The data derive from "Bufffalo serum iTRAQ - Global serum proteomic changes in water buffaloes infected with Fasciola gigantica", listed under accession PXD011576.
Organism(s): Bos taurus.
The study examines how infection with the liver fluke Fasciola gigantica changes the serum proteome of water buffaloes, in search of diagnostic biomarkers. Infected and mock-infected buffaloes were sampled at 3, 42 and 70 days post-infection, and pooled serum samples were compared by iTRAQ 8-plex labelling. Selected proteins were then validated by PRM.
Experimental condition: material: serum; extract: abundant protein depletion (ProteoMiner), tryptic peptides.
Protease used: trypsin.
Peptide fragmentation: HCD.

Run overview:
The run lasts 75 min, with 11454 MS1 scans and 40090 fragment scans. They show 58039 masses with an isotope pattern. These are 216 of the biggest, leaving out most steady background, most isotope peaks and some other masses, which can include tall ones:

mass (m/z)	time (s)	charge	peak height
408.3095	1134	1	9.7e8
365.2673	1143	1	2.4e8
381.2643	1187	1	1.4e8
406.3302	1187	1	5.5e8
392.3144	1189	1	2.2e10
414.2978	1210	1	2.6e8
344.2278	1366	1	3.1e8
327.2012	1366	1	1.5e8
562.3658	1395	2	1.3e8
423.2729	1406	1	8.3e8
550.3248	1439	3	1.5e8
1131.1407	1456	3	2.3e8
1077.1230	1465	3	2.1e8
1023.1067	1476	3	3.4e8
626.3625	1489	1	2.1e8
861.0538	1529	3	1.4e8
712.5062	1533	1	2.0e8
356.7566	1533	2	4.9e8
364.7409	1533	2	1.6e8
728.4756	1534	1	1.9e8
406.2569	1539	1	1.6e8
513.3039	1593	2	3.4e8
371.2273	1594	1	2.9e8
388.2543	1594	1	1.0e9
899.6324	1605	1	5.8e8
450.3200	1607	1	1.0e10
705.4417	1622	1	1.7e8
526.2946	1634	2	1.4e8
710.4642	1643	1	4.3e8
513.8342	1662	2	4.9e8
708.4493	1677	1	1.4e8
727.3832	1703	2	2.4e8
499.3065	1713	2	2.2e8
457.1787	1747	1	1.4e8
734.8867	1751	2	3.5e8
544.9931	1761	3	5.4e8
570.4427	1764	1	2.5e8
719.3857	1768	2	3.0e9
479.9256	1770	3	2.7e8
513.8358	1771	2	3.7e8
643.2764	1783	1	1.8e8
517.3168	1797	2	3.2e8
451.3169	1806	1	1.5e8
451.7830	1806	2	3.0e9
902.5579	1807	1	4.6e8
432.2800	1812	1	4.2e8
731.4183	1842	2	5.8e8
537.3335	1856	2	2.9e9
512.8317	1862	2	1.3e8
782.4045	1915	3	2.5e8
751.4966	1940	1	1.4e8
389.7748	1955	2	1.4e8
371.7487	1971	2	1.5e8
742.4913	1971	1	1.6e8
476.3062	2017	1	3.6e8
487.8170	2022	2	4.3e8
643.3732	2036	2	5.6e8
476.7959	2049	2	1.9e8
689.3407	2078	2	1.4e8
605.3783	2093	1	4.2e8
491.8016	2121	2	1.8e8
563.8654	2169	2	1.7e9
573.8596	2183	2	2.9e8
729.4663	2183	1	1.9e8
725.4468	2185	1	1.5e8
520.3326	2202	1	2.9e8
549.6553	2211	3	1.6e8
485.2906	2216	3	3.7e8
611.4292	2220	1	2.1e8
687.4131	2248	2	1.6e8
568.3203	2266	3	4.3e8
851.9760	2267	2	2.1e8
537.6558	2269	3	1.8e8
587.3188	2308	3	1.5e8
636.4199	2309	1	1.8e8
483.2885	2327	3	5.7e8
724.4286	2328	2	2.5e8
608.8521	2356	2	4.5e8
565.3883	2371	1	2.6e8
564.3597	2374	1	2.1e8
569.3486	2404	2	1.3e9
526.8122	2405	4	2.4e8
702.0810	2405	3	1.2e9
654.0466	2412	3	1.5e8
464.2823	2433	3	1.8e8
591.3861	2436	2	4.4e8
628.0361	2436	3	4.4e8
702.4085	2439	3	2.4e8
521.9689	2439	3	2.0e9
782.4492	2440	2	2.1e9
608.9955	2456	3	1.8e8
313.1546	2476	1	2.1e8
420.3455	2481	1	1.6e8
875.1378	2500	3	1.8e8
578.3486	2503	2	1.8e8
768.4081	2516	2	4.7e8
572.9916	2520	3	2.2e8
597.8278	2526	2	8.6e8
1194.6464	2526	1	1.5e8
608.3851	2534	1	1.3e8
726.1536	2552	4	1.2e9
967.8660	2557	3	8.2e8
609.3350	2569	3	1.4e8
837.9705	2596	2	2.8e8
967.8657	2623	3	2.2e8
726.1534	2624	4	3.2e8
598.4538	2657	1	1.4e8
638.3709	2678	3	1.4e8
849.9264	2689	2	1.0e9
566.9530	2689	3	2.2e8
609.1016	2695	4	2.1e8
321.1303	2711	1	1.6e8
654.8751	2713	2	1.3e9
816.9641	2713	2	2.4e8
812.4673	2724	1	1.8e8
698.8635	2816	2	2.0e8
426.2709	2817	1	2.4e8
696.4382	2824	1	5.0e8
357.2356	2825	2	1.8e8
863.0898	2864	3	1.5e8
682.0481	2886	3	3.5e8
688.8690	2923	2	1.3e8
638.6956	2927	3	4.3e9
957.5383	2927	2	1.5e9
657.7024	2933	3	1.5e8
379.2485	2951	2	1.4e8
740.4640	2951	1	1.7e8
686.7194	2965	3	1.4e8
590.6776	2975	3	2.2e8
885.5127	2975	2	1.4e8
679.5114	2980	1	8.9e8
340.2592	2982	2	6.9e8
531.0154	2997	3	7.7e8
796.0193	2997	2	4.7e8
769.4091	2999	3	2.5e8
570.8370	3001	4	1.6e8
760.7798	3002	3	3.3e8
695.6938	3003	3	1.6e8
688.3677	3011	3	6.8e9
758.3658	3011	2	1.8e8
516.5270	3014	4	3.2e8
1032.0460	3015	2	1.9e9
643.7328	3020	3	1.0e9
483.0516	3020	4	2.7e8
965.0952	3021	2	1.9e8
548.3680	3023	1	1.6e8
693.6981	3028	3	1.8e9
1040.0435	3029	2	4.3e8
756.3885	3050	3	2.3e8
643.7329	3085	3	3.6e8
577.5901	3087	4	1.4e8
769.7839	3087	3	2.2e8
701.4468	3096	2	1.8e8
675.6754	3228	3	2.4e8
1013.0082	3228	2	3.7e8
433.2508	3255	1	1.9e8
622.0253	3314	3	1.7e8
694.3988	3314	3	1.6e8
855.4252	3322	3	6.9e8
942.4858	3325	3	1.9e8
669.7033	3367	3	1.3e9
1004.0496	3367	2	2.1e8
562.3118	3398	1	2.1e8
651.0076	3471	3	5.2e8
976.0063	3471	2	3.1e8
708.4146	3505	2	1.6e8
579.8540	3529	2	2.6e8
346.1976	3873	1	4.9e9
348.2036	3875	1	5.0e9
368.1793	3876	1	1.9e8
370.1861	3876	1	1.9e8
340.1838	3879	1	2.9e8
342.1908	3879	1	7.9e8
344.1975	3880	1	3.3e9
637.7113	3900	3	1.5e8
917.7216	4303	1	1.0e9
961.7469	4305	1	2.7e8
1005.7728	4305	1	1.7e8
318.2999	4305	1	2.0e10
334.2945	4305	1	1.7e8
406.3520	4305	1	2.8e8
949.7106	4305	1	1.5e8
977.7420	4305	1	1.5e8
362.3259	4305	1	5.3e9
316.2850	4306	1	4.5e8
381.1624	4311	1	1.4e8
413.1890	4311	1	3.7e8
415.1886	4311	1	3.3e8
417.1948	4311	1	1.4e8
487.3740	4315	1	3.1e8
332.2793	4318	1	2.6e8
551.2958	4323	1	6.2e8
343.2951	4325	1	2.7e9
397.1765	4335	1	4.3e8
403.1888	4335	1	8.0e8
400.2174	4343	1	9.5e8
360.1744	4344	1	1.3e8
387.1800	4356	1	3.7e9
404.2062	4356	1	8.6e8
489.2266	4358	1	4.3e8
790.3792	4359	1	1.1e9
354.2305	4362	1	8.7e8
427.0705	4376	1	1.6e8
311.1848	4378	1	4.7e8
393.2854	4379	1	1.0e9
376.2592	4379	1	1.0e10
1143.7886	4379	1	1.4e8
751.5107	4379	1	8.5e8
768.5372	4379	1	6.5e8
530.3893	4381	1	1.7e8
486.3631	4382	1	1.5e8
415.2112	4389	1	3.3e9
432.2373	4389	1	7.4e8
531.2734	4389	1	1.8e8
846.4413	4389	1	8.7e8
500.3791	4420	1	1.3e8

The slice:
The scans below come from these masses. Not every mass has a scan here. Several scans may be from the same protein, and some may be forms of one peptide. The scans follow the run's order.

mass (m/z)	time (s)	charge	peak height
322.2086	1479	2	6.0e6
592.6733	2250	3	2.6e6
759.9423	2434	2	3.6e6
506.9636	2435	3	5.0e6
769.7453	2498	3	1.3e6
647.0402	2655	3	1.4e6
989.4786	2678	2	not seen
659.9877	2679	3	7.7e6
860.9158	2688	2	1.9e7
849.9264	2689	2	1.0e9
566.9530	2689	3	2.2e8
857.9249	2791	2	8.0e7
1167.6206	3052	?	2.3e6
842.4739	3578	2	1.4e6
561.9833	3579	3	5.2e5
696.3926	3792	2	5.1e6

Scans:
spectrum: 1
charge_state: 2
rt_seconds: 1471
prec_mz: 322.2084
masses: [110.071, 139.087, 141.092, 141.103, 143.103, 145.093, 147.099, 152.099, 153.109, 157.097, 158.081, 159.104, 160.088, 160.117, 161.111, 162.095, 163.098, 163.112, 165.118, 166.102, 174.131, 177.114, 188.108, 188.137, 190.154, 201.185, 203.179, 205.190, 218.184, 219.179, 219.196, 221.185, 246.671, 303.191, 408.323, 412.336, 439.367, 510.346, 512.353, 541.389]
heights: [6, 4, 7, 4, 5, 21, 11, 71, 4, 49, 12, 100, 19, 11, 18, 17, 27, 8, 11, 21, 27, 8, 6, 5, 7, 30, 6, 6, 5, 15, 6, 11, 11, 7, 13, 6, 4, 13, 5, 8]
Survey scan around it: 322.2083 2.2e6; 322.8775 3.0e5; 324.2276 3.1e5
Peaks accounted for: none made
Match: unidentified

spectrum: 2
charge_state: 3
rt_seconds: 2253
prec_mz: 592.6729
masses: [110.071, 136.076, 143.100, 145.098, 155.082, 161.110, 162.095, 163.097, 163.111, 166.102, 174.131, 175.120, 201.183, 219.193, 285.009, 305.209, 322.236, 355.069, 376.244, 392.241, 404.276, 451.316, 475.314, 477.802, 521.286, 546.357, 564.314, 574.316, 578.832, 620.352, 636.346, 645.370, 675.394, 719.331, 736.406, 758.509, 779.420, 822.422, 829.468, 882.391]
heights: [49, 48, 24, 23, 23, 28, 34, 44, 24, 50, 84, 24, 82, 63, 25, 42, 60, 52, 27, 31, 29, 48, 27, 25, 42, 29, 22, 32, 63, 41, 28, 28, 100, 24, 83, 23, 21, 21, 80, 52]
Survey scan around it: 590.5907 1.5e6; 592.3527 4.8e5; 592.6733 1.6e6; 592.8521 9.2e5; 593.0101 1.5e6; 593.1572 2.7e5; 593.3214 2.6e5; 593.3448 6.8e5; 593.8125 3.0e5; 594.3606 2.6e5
Peaks accounted for:
y1	451.316
y5(2+)	477.802
y7(2+)	578.832
y8(2+)	636.346
b1	392.241
b3	620.352
cleaved tag	305.209
Match: [+304.2054]-SLN[+0.9840]SDRVTFK[+304.2054]
ID confidence: firm
Source protein: Antithrombin-III (SERPINC1, P41361, Bos taurus)

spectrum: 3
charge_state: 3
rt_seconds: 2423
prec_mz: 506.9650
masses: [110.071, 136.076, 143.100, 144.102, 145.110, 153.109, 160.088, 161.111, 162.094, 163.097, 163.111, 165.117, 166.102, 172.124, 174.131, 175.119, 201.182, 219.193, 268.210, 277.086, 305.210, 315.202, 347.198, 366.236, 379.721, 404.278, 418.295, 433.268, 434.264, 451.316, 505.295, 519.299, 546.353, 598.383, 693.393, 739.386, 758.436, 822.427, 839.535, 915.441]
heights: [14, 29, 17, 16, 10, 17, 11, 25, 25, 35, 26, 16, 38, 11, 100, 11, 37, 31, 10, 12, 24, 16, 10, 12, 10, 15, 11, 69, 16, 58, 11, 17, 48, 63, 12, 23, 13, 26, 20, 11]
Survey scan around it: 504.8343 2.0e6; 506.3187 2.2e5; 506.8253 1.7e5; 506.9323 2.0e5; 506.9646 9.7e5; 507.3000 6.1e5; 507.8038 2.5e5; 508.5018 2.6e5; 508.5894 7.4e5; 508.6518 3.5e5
Peaks accounted for:
y1	451.316
y2	598.383
b1	433.268
b2	546.353
b3	693.393
b4	822.427
b4-CH4SO	758.436
cleaved tag	305.210
Match: [+304.2054]-QLM[+15.9949]EVFK[+304.2054]
ID confidence: firm
Source protein: Antithrombin-III (SERPINC1, P41361, Bos taurus)

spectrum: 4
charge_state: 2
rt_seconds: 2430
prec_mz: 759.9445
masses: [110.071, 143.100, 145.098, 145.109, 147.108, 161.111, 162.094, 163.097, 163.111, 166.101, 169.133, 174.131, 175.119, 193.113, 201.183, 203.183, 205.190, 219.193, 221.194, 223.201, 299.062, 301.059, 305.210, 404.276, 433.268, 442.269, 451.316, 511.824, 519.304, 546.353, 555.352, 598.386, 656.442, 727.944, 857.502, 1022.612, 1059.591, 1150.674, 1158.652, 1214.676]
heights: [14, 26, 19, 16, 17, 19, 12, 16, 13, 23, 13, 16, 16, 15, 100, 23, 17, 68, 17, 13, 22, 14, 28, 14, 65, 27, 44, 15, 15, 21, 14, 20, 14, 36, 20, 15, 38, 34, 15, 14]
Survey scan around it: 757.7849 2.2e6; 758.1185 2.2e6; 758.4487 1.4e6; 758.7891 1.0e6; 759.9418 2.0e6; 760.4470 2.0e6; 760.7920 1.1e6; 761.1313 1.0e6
The same neutral mass as scan 3, at another charge and at about the same time. Shared peaks include scan 3's b1, b2, y1 and y2.
Peaks accounted for:
y1	451.316
y2	598.386
b1	433.268
b2	546.353
y6-CH4SO	1022.612
b5-CH4SO	857.502
prec-CH4SO(2+)	727.944
cleaved tag	305.210
Match: [+304.2054]-QLM[+15.9949]EVFK[+304.2054]
ID confidence: firm
Source protein: Antithrombin-III (SERPINC1, P41361, Bos taurus)

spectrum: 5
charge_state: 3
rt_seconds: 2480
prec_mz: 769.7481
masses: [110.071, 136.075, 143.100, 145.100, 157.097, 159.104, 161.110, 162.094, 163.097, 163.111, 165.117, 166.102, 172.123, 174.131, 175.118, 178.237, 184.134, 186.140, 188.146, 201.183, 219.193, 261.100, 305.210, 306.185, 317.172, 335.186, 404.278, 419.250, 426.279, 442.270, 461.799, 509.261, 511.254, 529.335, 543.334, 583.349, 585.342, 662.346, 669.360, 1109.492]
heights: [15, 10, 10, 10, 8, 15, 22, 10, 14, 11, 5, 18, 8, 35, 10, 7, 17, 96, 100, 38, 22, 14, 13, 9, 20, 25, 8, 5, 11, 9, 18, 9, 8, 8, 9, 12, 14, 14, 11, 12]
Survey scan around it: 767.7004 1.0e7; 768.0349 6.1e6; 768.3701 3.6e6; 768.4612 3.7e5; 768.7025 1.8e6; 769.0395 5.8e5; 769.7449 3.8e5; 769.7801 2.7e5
Peaks accounted for:
y1	175.118
y6	662.346
y10	1109.492
b2(2+)	426.279
b3(2+)	461.799
b4(2+)	543.334
immonium Y	136.075
cleaved tag	305.210
Match: [+304.2054]-K[+304.2054]NAYLSMNDISTEGR
ID confidence: fair
Source protein: Conglutinin (CGN1, P23805, Bos taurus), if the peptide is right

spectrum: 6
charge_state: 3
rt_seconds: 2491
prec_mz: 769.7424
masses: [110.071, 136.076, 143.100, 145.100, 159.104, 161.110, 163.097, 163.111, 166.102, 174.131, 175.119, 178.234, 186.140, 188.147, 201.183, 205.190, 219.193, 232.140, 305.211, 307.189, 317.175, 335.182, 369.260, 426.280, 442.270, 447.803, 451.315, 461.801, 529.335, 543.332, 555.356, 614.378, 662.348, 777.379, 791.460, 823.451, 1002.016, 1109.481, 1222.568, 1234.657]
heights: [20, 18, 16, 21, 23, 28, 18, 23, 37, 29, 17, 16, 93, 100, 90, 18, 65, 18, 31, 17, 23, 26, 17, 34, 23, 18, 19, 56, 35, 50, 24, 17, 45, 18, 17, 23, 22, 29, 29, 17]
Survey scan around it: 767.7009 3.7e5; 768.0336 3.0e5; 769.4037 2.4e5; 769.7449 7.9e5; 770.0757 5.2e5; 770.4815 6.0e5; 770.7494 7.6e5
Peaks accounted for:
y1	175.119
y2	232.140
y6	662.348
y7	777.379
y10	1109.481
y11	1222.568
b1(2+)	369.260
b2(2+)	426.280
b3(2+)	461.801
b4(2+)	543.332
b9(2+)	823.451
immonium Y	136.076
cleaved tag	305.211
Match: [+304.2054]-K[+304.2054]NAYLSMNDISTEGR
ID confidence: firm
Source protein: Conglutinin (CGN1, P23805, Bos taurus)

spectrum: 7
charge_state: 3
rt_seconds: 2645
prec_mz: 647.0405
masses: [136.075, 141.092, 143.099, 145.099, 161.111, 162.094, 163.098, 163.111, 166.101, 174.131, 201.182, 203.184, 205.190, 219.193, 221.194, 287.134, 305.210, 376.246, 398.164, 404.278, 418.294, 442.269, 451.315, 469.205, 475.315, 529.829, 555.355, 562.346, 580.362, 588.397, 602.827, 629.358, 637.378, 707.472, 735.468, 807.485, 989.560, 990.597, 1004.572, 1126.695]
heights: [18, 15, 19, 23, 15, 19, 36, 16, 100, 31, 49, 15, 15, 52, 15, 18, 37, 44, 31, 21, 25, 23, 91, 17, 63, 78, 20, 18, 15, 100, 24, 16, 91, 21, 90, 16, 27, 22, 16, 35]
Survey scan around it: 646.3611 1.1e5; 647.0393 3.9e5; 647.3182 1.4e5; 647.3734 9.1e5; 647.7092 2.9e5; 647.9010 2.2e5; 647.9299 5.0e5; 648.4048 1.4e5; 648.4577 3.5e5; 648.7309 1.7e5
Peaks accounted for:
y1	451.315
y2	580.362
y3	637.378
y5	807.485
y9(2+)	602.827
b1	376.246
b2	475.315
b3	588.397
b4	735.468
b7	1004.572
y2-H2O	562.346
a4	707.472
internal PDGQ	398.164
internal PDGQA	469.205
cleaved tag	305.210
Match: [+304.2054]-AVLFPDGQAVGEK[+304.2054]
ID confidence: firm
Source protein: Conglutinin (CGN1, P23805, Bos taurus) (or a close relative)

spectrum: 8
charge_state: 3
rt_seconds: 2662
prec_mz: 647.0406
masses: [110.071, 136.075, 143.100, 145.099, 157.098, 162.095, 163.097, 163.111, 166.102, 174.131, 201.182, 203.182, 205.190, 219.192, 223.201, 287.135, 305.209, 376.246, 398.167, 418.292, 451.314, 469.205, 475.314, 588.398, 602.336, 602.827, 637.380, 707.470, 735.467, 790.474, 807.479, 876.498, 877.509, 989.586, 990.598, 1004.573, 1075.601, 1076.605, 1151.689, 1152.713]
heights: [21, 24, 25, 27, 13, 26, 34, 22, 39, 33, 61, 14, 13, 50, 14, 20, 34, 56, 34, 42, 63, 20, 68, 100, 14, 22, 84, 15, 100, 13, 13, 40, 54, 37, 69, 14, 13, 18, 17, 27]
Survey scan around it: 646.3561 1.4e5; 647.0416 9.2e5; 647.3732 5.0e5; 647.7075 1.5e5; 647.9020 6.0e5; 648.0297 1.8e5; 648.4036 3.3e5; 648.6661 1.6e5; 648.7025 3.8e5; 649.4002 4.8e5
Same precursor as scan 7 and at about the same time. The peaks in common include scan 7's b2, b3, b4, b7, y1, y3, y5 and y9(2+).
Peaks accounted for:
y1	451.314
y3	637.380
y5	807.479
y9(2+)	602.827
b1	376.246
b2	475.314
b3	588.398
b4	735.467
b7	1004.573
a4	707.470
internal PDGQ	398.167
cleaved tag	305.209
Match: [+304.2054]-AVLFPDGQAVGEK[+304.2054]
ID confidence: firm
Source protein: Conglutinin (CGN1, P23805, Bos taurus) (or a close relative)

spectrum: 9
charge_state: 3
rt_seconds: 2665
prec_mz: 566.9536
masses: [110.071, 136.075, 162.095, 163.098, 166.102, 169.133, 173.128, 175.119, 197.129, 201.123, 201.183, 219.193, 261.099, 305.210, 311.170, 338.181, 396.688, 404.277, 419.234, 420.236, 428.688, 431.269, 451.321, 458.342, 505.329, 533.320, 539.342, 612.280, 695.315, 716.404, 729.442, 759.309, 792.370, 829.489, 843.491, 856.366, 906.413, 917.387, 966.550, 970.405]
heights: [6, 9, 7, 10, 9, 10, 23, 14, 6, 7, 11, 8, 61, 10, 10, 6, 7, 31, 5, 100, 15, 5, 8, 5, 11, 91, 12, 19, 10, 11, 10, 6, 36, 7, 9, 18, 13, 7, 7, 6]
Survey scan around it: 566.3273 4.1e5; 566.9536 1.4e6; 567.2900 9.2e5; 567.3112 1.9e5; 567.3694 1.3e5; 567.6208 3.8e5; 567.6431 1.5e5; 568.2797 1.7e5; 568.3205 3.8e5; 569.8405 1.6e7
Peaks accounted for:
y1	175.119
y2	338.181
y4	612.280
y5	759.309
y6	856.366
y6(2+)	428.688
y7	970.405
b1	420.236
b2	533.320
b4	729.442
b5	843.491
y5-CH4SO	695.315
y6-CH4SO	792.370
y6-CH4SO(2+)	396.688
y7-CH4SO	906.413
a2	505.329
internal PV-CO	169.133
internal PV	197.129
internal PVN	311.170
immonium Y	136.075
cleaved tag	305.210
Match: [+304.2054]-DIPVNPM[+15.9949]C[+58.0055]IYR
ID confidence: good
Source protein: Antithrombin-III (SERPINC1, P41361, Bos taurus)

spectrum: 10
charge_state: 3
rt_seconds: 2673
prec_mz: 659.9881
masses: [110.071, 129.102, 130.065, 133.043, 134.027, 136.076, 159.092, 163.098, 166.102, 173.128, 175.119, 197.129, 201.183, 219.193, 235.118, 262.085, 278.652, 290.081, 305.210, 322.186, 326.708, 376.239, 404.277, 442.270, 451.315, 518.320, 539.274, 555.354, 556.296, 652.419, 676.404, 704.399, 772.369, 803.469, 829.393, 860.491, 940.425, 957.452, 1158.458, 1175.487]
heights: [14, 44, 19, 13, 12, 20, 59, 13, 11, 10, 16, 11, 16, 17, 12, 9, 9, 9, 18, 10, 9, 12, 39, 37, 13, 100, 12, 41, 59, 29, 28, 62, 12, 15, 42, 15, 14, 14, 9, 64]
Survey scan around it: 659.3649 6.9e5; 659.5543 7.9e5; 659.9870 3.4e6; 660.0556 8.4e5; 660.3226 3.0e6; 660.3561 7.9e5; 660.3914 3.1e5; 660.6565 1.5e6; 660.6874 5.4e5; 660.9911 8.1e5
Peaks accounted for:
y1	175.119
y2	322.186
y4	556.296
y4(2+)	278.652
y6	772.369
y7	829.393
y8	957.452
y10	1175.487
b1	404.277
b2	518.320
b3	704.399
b4	803.469
b5	860.491
y4-NH3	539.274
y8-NH3	940.425
y10-NH3	1158.458
a3	676.404
internal PH	235.118
internal C[+58.0055]Q-CO	262.085
internal C[+58.0055]Q	290.081
immonium H	110.071
immonium W	159.092
cleaved tag	305.210
Match: [+304.2054]-VNWVGC[+58.0055]QGSEPHFR
ID confidence: good
Source protein: Sulfhydryl oxidase (QSOX1, F1MM32, Bos taurus)

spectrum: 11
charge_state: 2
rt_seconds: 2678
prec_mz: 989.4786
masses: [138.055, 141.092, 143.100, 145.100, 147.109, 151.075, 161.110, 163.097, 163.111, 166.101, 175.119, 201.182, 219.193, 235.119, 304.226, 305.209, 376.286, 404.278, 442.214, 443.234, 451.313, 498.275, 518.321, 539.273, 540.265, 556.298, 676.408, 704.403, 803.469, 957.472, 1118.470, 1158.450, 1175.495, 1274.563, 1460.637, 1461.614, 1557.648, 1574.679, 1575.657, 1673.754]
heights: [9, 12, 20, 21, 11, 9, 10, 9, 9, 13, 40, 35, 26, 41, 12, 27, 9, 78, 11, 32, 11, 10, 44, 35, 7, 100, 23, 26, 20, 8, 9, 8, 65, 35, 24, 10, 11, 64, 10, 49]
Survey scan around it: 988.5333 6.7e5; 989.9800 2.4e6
Same neutral mass as scan 10, at another charge and at about the same time. The peaks in common include that scan's b1, b2, b3, b4, y1, y4 and y10.
Peaks accounted for:
y1	175.119
y4	556.298
y9	1118.470
y10	1175.495
y11	1274.563
y12	1460.637
y13	1574.679
b1	404.278
b2	518.321
b3	704.403
b4	803.469
y3-NH3	442.214
y4-NH3	539.273
y10-NH3	1158.450
y13-NH3	1557.648
a1	376.286
a3	676.408
internal PH	235.119
Match: [+304.2054]-VNWVGC[+58.0055]QGSEPHFR
ID confidence: good
Source protein: Sulfhydryl oxidase (QSOX1, F1MM32, Bos taurus)

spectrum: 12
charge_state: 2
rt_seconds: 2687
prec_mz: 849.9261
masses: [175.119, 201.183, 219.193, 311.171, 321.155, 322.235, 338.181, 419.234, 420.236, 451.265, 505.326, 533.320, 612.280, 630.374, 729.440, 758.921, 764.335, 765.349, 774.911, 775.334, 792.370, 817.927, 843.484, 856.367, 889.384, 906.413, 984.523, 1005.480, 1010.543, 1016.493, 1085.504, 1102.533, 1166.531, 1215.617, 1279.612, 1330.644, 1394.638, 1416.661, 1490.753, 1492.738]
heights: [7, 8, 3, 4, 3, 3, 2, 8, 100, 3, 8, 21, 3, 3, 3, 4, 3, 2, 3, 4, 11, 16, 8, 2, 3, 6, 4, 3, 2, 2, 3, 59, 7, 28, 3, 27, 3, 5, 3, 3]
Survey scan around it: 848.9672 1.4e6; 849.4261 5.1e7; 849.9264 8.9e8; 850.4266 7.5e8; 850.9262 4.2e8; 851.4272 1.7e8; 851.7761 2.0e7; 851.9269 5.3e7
Same neutral mass as scan 9, in a different charge state and at about the same time. Shared peaks include that scan's b1, b2, b4, b5, y1, y2, y4 and y6.
Peaks accounted for:
y1	175.119
y2	338.181
y3	451.265
y4	612.280
y6	856.367
y9	1166.531
y10	1279.612
b1	420.236
b2	533.320
b3	630.374
b4	729.440
b5	843.484
y2-NH3	321.155
y6-CH4SO	792.370
y7-CH4SO	906.413
y8-CH4SO	1005.480
y9-CH4SO	1102.533
y10-CH4SO	1215.617
a2	505.326
prec-CH4SO(2+)	817.927
internal PVN	311.171
Match: [+304.2054]-DIPVNPM[+15.9949]C[+58.0055]IYR
ID confidence: good
Source protein: Antithrombin-III (SERPINC1, P41361, Bos taurus)

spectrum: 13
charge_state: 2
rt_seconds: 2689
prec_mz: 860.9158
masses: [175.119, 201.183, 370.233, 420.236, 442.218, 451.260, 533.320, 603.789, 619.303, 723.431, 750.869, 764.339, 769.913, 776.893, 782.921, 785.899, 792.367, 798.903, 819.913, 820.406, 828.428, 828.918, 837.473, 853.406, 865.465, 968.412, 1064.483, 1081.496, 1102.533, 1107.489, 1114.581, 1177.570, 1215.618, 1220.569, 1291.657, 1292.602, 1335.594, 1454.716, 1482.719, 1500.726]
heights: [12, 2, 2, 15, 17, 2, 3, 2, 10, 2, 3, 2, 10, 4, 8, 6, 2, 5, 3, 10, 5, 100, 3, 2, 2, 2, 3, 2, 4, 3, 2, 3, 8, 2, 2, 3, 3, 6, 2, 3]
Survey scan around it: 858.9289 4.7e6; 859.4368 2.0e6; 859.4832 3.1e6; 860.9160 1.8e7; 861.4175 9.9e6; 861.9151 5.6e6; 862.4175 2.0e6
Peaks accounted for:
y1	175.119
y3	451.260
b1	442.218
b5	865.465
y6-CH4SO	792.367
y9-CH4SO	1102.533
y10-CH4SO	1215.618
b10-CH4SO	1482.719
a5	837.473
prec-CH4SO(2+)	828.918
Match: [+304.2054]-DIPVNPM[+15.9949]C[+58.0055]IYR with a sodium ion in place of a proton (+21.982 Da) (unlocalised)
ID confidence: speculative
Source protein: Antithrombin-III (SERPINC1, P41361, Bos taurus), if the peptide is right

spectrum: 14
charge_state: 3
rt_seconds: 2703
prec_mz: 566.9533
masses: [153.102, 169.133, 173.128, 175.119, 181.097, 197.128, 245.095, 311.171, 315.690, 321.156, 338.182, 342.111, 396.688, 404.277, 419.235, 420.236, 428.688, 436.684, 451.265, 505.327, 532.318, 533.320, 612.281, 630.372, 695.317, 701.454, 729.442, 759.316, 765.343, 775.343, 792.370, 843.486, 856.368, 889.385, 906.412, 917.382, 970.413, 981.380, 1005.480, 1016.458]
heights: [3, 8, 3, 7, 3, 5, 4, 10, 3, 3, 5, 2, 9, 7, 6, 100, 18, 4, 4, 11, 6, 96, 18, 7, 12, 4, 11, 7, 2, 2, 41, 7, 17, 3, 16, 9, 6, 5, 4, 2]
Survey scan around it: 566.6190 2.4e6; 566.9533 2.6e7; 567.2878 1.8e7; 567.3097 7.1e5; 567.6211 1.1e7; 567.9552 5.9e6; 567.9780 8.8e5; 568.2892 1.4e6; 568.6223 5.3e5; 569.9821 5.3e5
The same neutral mass as scan 12, at another charge and at about the same time. Shared peaks include that scan's b3, b4, b5, y1, y2, y3, y4 and y6.
Peaks accounted for:
y1	175.119
y2	338.182
y3	451.265
y4	612.281
y5	759.316
y6	856.368
y6(2+)	428.688
y7	970.413
b1	420.236
b2	533.320
b3	630.372
b4	729.442
b5	843.486
y2-NH3	321.156
y5-CH4SO	695.317
y6-CH4SO	792.370
y6-CH4SO(2+)	396.688
y7-CH4SO	906.412
y8-CH4SO	1005.480
a2	505.327
a4	701.454
internal PV-CO	169.133
internal PV	197.128
internal PM[+15.9949]	245.095
internal PVN	311.171
Match: [+304.2054]-DIPVNPM[+15.9949]C[+58.0055]IYR
ID confidence: good
Source protein: Antithrombin-III (SERPINC1, P41361, Bos taurus)

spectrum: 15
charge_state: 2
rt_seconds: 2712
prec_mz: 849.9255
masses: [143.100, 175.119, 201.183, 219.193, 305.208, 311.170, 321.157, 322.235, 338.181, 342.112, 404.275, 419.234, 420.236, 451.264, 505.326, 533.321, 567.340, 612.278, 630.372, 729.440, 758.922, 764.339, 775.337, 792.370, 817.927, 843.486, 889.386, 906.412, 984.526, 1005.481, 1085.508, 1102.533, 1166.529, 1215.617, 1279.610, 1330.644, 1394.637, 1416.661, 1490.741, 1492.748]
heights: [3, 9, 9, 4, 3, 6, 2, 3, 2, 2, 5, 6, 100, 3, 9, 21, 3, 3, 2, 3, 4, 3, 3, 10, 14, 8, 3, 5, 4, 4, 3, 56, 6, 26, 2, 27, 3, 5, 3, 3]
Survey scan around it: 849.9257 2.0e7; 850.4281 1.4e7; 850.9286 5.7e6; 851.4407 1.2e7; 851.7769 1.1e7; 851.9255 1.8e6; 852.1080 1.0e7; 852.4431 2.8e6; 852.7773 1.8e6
Same precursor as scan 12 and at about the same time. The peaks in common include scan 12's b4, b5, y1, y2, y3, y4, y9 and y10.
Peaks accounted for:
y1	175.119
y2	338.181
y3	451.264
y4	612.278
y9	1166.529
y10	1279.610
b1	420.236
b2	533.321
b3	630.372
b4	729.440
b5	843.486
y2-NH3	321.157
y6-CH4SO	792.370
y7-CH4SO	906.412
y8-CH4SO	1005.481
y9-CH4SO	1102.533
y10-CH4SO	1215.617
a2	505.326
prec-CH4SO(2+)	817.927
internal PVN	311.170
Match: [+304.2054]-DIPVNPM[+15.9949]C[+58.0055]IYR
ID confidence: good
Source protein: Antithrombin-III (SERPINC1, P41361, Bos taurus)

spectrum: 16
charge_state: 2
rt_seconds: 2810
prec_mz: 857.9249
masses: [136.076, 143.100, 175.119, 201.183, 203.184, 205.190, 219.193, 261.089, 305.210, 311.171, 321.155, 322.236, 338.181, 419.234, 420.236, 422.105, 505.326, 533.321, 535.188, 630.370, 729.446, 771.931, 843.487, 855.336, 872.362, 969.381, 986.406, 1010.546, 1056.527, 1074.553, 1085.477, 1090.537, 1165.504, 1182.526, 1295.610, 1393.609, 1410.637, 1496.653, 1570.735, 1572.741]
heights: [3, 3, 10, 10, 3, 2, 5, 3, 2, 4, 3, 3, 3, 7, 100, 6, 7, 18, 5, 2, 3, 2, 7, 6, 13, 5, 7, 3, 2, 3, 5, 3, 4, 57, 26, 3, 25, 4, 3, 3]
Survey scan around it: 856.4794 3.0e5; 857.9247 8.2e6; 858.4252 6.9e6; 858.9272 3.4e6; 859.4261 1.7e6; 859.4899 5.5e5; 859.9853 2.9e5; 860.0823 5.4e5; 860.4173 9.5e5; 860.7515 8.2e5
Peaks accounted for:
y1	175.119
y2	338.181
y6	872.362
y7	986.406
y8	1085.477
y9	1182.526
y10	1295.610
b1	420.236
b2	533.321
b3	630.370
b4	729.446
b5	843.487
y2-NH3	321.155
y6-NH3	855.336
y7-NH3	969.381
y9-NH3	1165.504
a2	505.326
internal P[+15.9949]M[+15.9949]	261.089
internal PVN	311.171
internal P[+15.9949]M[+15.9949]C[+58.0055]	422.105
internal P[+15.9949]M[+15.9949]C[+58.0055]I	535.188
immonium Y	136.076
cleaved tag	305.210
Match: [+304.2054]-DIPVNP[+15.9949]M[+15.9949]C[+58.0055]IYR
ID confidence: tentative
Source protein: Antithrombin-III (SERPINC1, P41361, Bos taurus), if the peptide is right

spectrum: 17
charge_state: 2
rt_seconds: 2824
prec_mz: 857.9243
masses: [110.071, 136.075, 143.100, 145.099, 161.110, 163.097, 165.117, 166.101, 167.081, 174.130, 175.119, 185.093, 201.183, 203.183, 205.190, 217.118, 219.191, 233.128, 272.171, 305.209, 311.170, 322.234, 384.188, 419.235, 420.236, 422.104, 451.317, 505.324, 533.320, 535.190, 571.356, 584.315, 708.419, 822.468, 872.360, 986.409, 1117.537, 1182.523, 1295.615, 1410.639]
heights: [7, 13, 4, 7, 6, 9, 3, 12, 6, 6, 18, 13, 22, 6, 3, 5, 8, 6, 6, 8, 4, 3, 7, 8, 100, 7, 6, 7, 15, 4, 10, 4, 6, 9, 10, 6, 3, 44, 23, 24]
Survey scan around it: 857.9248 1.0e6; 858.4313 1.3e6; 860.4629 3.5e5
Peaks accounted for:
y1	175.119
y6	872.360
y7	986.409
y9	1182.523
y10	1295.615
b1	420.236
b2	533.320
a2	505.324
internal PVN	311.170
internal P[+15.9949]M[+15.9949]C[+58.0055]	422.104
internal P[+15.9949]M[+15.9949]C[+58.0055]I	535.190
immonium Y	136.075
cleaved tag	305.209
Match: [+304.2054]-DIPVNP[+15.9949]M[+15.9949]C[+58.0055]IYR
ID confidence: tentative
Source protein: Antithrombin-III (SERPINC1, P41361, Bos taurus), if the peptide is right

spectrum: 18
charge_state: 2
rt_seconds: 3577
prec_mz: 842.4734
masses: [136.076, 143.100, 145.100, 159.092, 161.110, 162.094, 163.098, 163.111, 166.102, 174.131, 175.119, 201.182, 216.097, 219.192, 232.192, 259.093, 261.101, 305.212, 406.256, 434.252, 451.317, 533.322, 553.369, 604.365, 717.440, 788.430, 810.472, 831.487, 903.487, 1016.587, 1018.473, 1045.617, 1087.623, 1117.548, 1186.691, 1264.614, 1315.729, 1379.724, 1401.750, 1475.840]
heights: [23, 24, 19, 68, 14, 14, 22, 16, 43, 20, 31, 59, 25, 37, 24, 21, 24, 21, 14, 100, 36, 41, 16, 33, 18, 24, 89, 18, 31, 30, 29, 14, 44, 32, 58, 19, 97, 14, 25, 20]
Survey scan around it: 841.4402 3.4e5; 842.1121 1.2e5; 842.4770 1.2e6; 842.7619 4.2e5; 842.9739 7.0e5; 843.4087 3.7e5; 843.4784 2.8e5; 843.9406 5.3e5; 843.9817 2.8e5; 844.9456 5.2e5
Peaks accounted for:
y1	175.119
b1	434.252
b2	533.322
b3	604.365
b4	717.440
b5	831.487
b7	1045.617
y9-CH4SO	1016.587
y10-CH4SO	1087.623
y11-CH4SO	1186.691
a1	406.256
prec-CH4SO(2+)	810.472
cleaved tag	305.212
Match: [+304.2054]-EVALNTIIFM[+15.9949]GR
ID confidence: firm
Source protein: Antithrombin-III (SERPINC1, P41361, Bos taurus)

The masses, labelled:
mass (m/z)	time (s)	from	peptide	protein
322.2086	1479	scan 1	unlabelled	-
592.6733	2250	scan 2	[+304.2054]-SLN[+0.9840]SDRVTFK[+304.2054]	SERPINC1
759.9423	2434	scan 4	[+304.2054]-QLM[+15.9949]EVFK[+304.2054]	SERPINC1
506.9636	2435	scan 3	[+304.2054]-QLM[+15.9949]EVFK[+304.2054]	SERPINC1
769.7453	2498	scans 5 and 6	[+304.2054]-K[+304.2054]NAYLSMNDISTEGR	CGN1
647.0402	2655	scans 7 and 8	[+304.2054]-AVLFPDGQAVGEK[+304.2054]	CGN1 (or a close relative)
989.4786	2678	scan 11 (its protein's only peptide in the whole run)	[+304.2054]-VNWVGC[+58.0055]QGSEPHFR	QSOX1 (rests on one peptide)
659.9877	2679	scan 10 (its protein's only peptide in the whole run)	[+304.2054]-VNWVGC[+58.0055]QGSEPHFR	QSOX1 (rests on one peptide)
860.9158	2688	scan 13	[+304.2054]-DIPVNPM[+15.9949]C[+58.0055]IYR, carrying a sodium ion in place of a proton (+21.982 Da) at an undetermined site (only a guess)	SERPINC1, if the peptide is right
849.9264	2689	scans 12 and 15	[+304.2054]-DIPVNPM[+15.9949]C[+58.0055]IYR	SERPINC1
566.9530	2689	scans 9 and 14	[+304.2054]-DIPVNPM[+15.9949]C[+58.0055]IYR	SERPINC1
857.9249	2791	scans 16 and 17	[+304.2054]-DIPVNP[+15.9949]M[+15.9949]C[+58.0055]IYR (only a guess)	SERPINC1, if the peptide is right
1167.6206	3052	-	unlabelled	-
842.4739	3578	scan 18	[+304.2054]-EVALNTIIFM[+15.9949]GR	SERPINC1
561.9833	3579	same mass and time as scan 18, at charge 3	[+304.2054]-EVALNTIIFM[+15.9949]GR	SERPINC1
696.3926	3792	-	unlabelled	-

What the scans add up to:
- Scans 2, 3, 4, 9, 12, 14, 15 and 18: 4 peptides of Antithrombin-III (SERPINC1, P41361, Bos taurus). These scans cover residues 47-57, 134-140, 427-436 and 447-458 of its 465 residues. Scans 13, 16 and 17 may belong here too.
- Scans 6, 7 and 8: 2 peptides of Conglutinin (CGN1, P23805, Bos taurus). These scans cover residues 245-257 and 303-317 of its 371 residues. 1 of the peptides could also come from a close relative. Scan 5 may belong here too.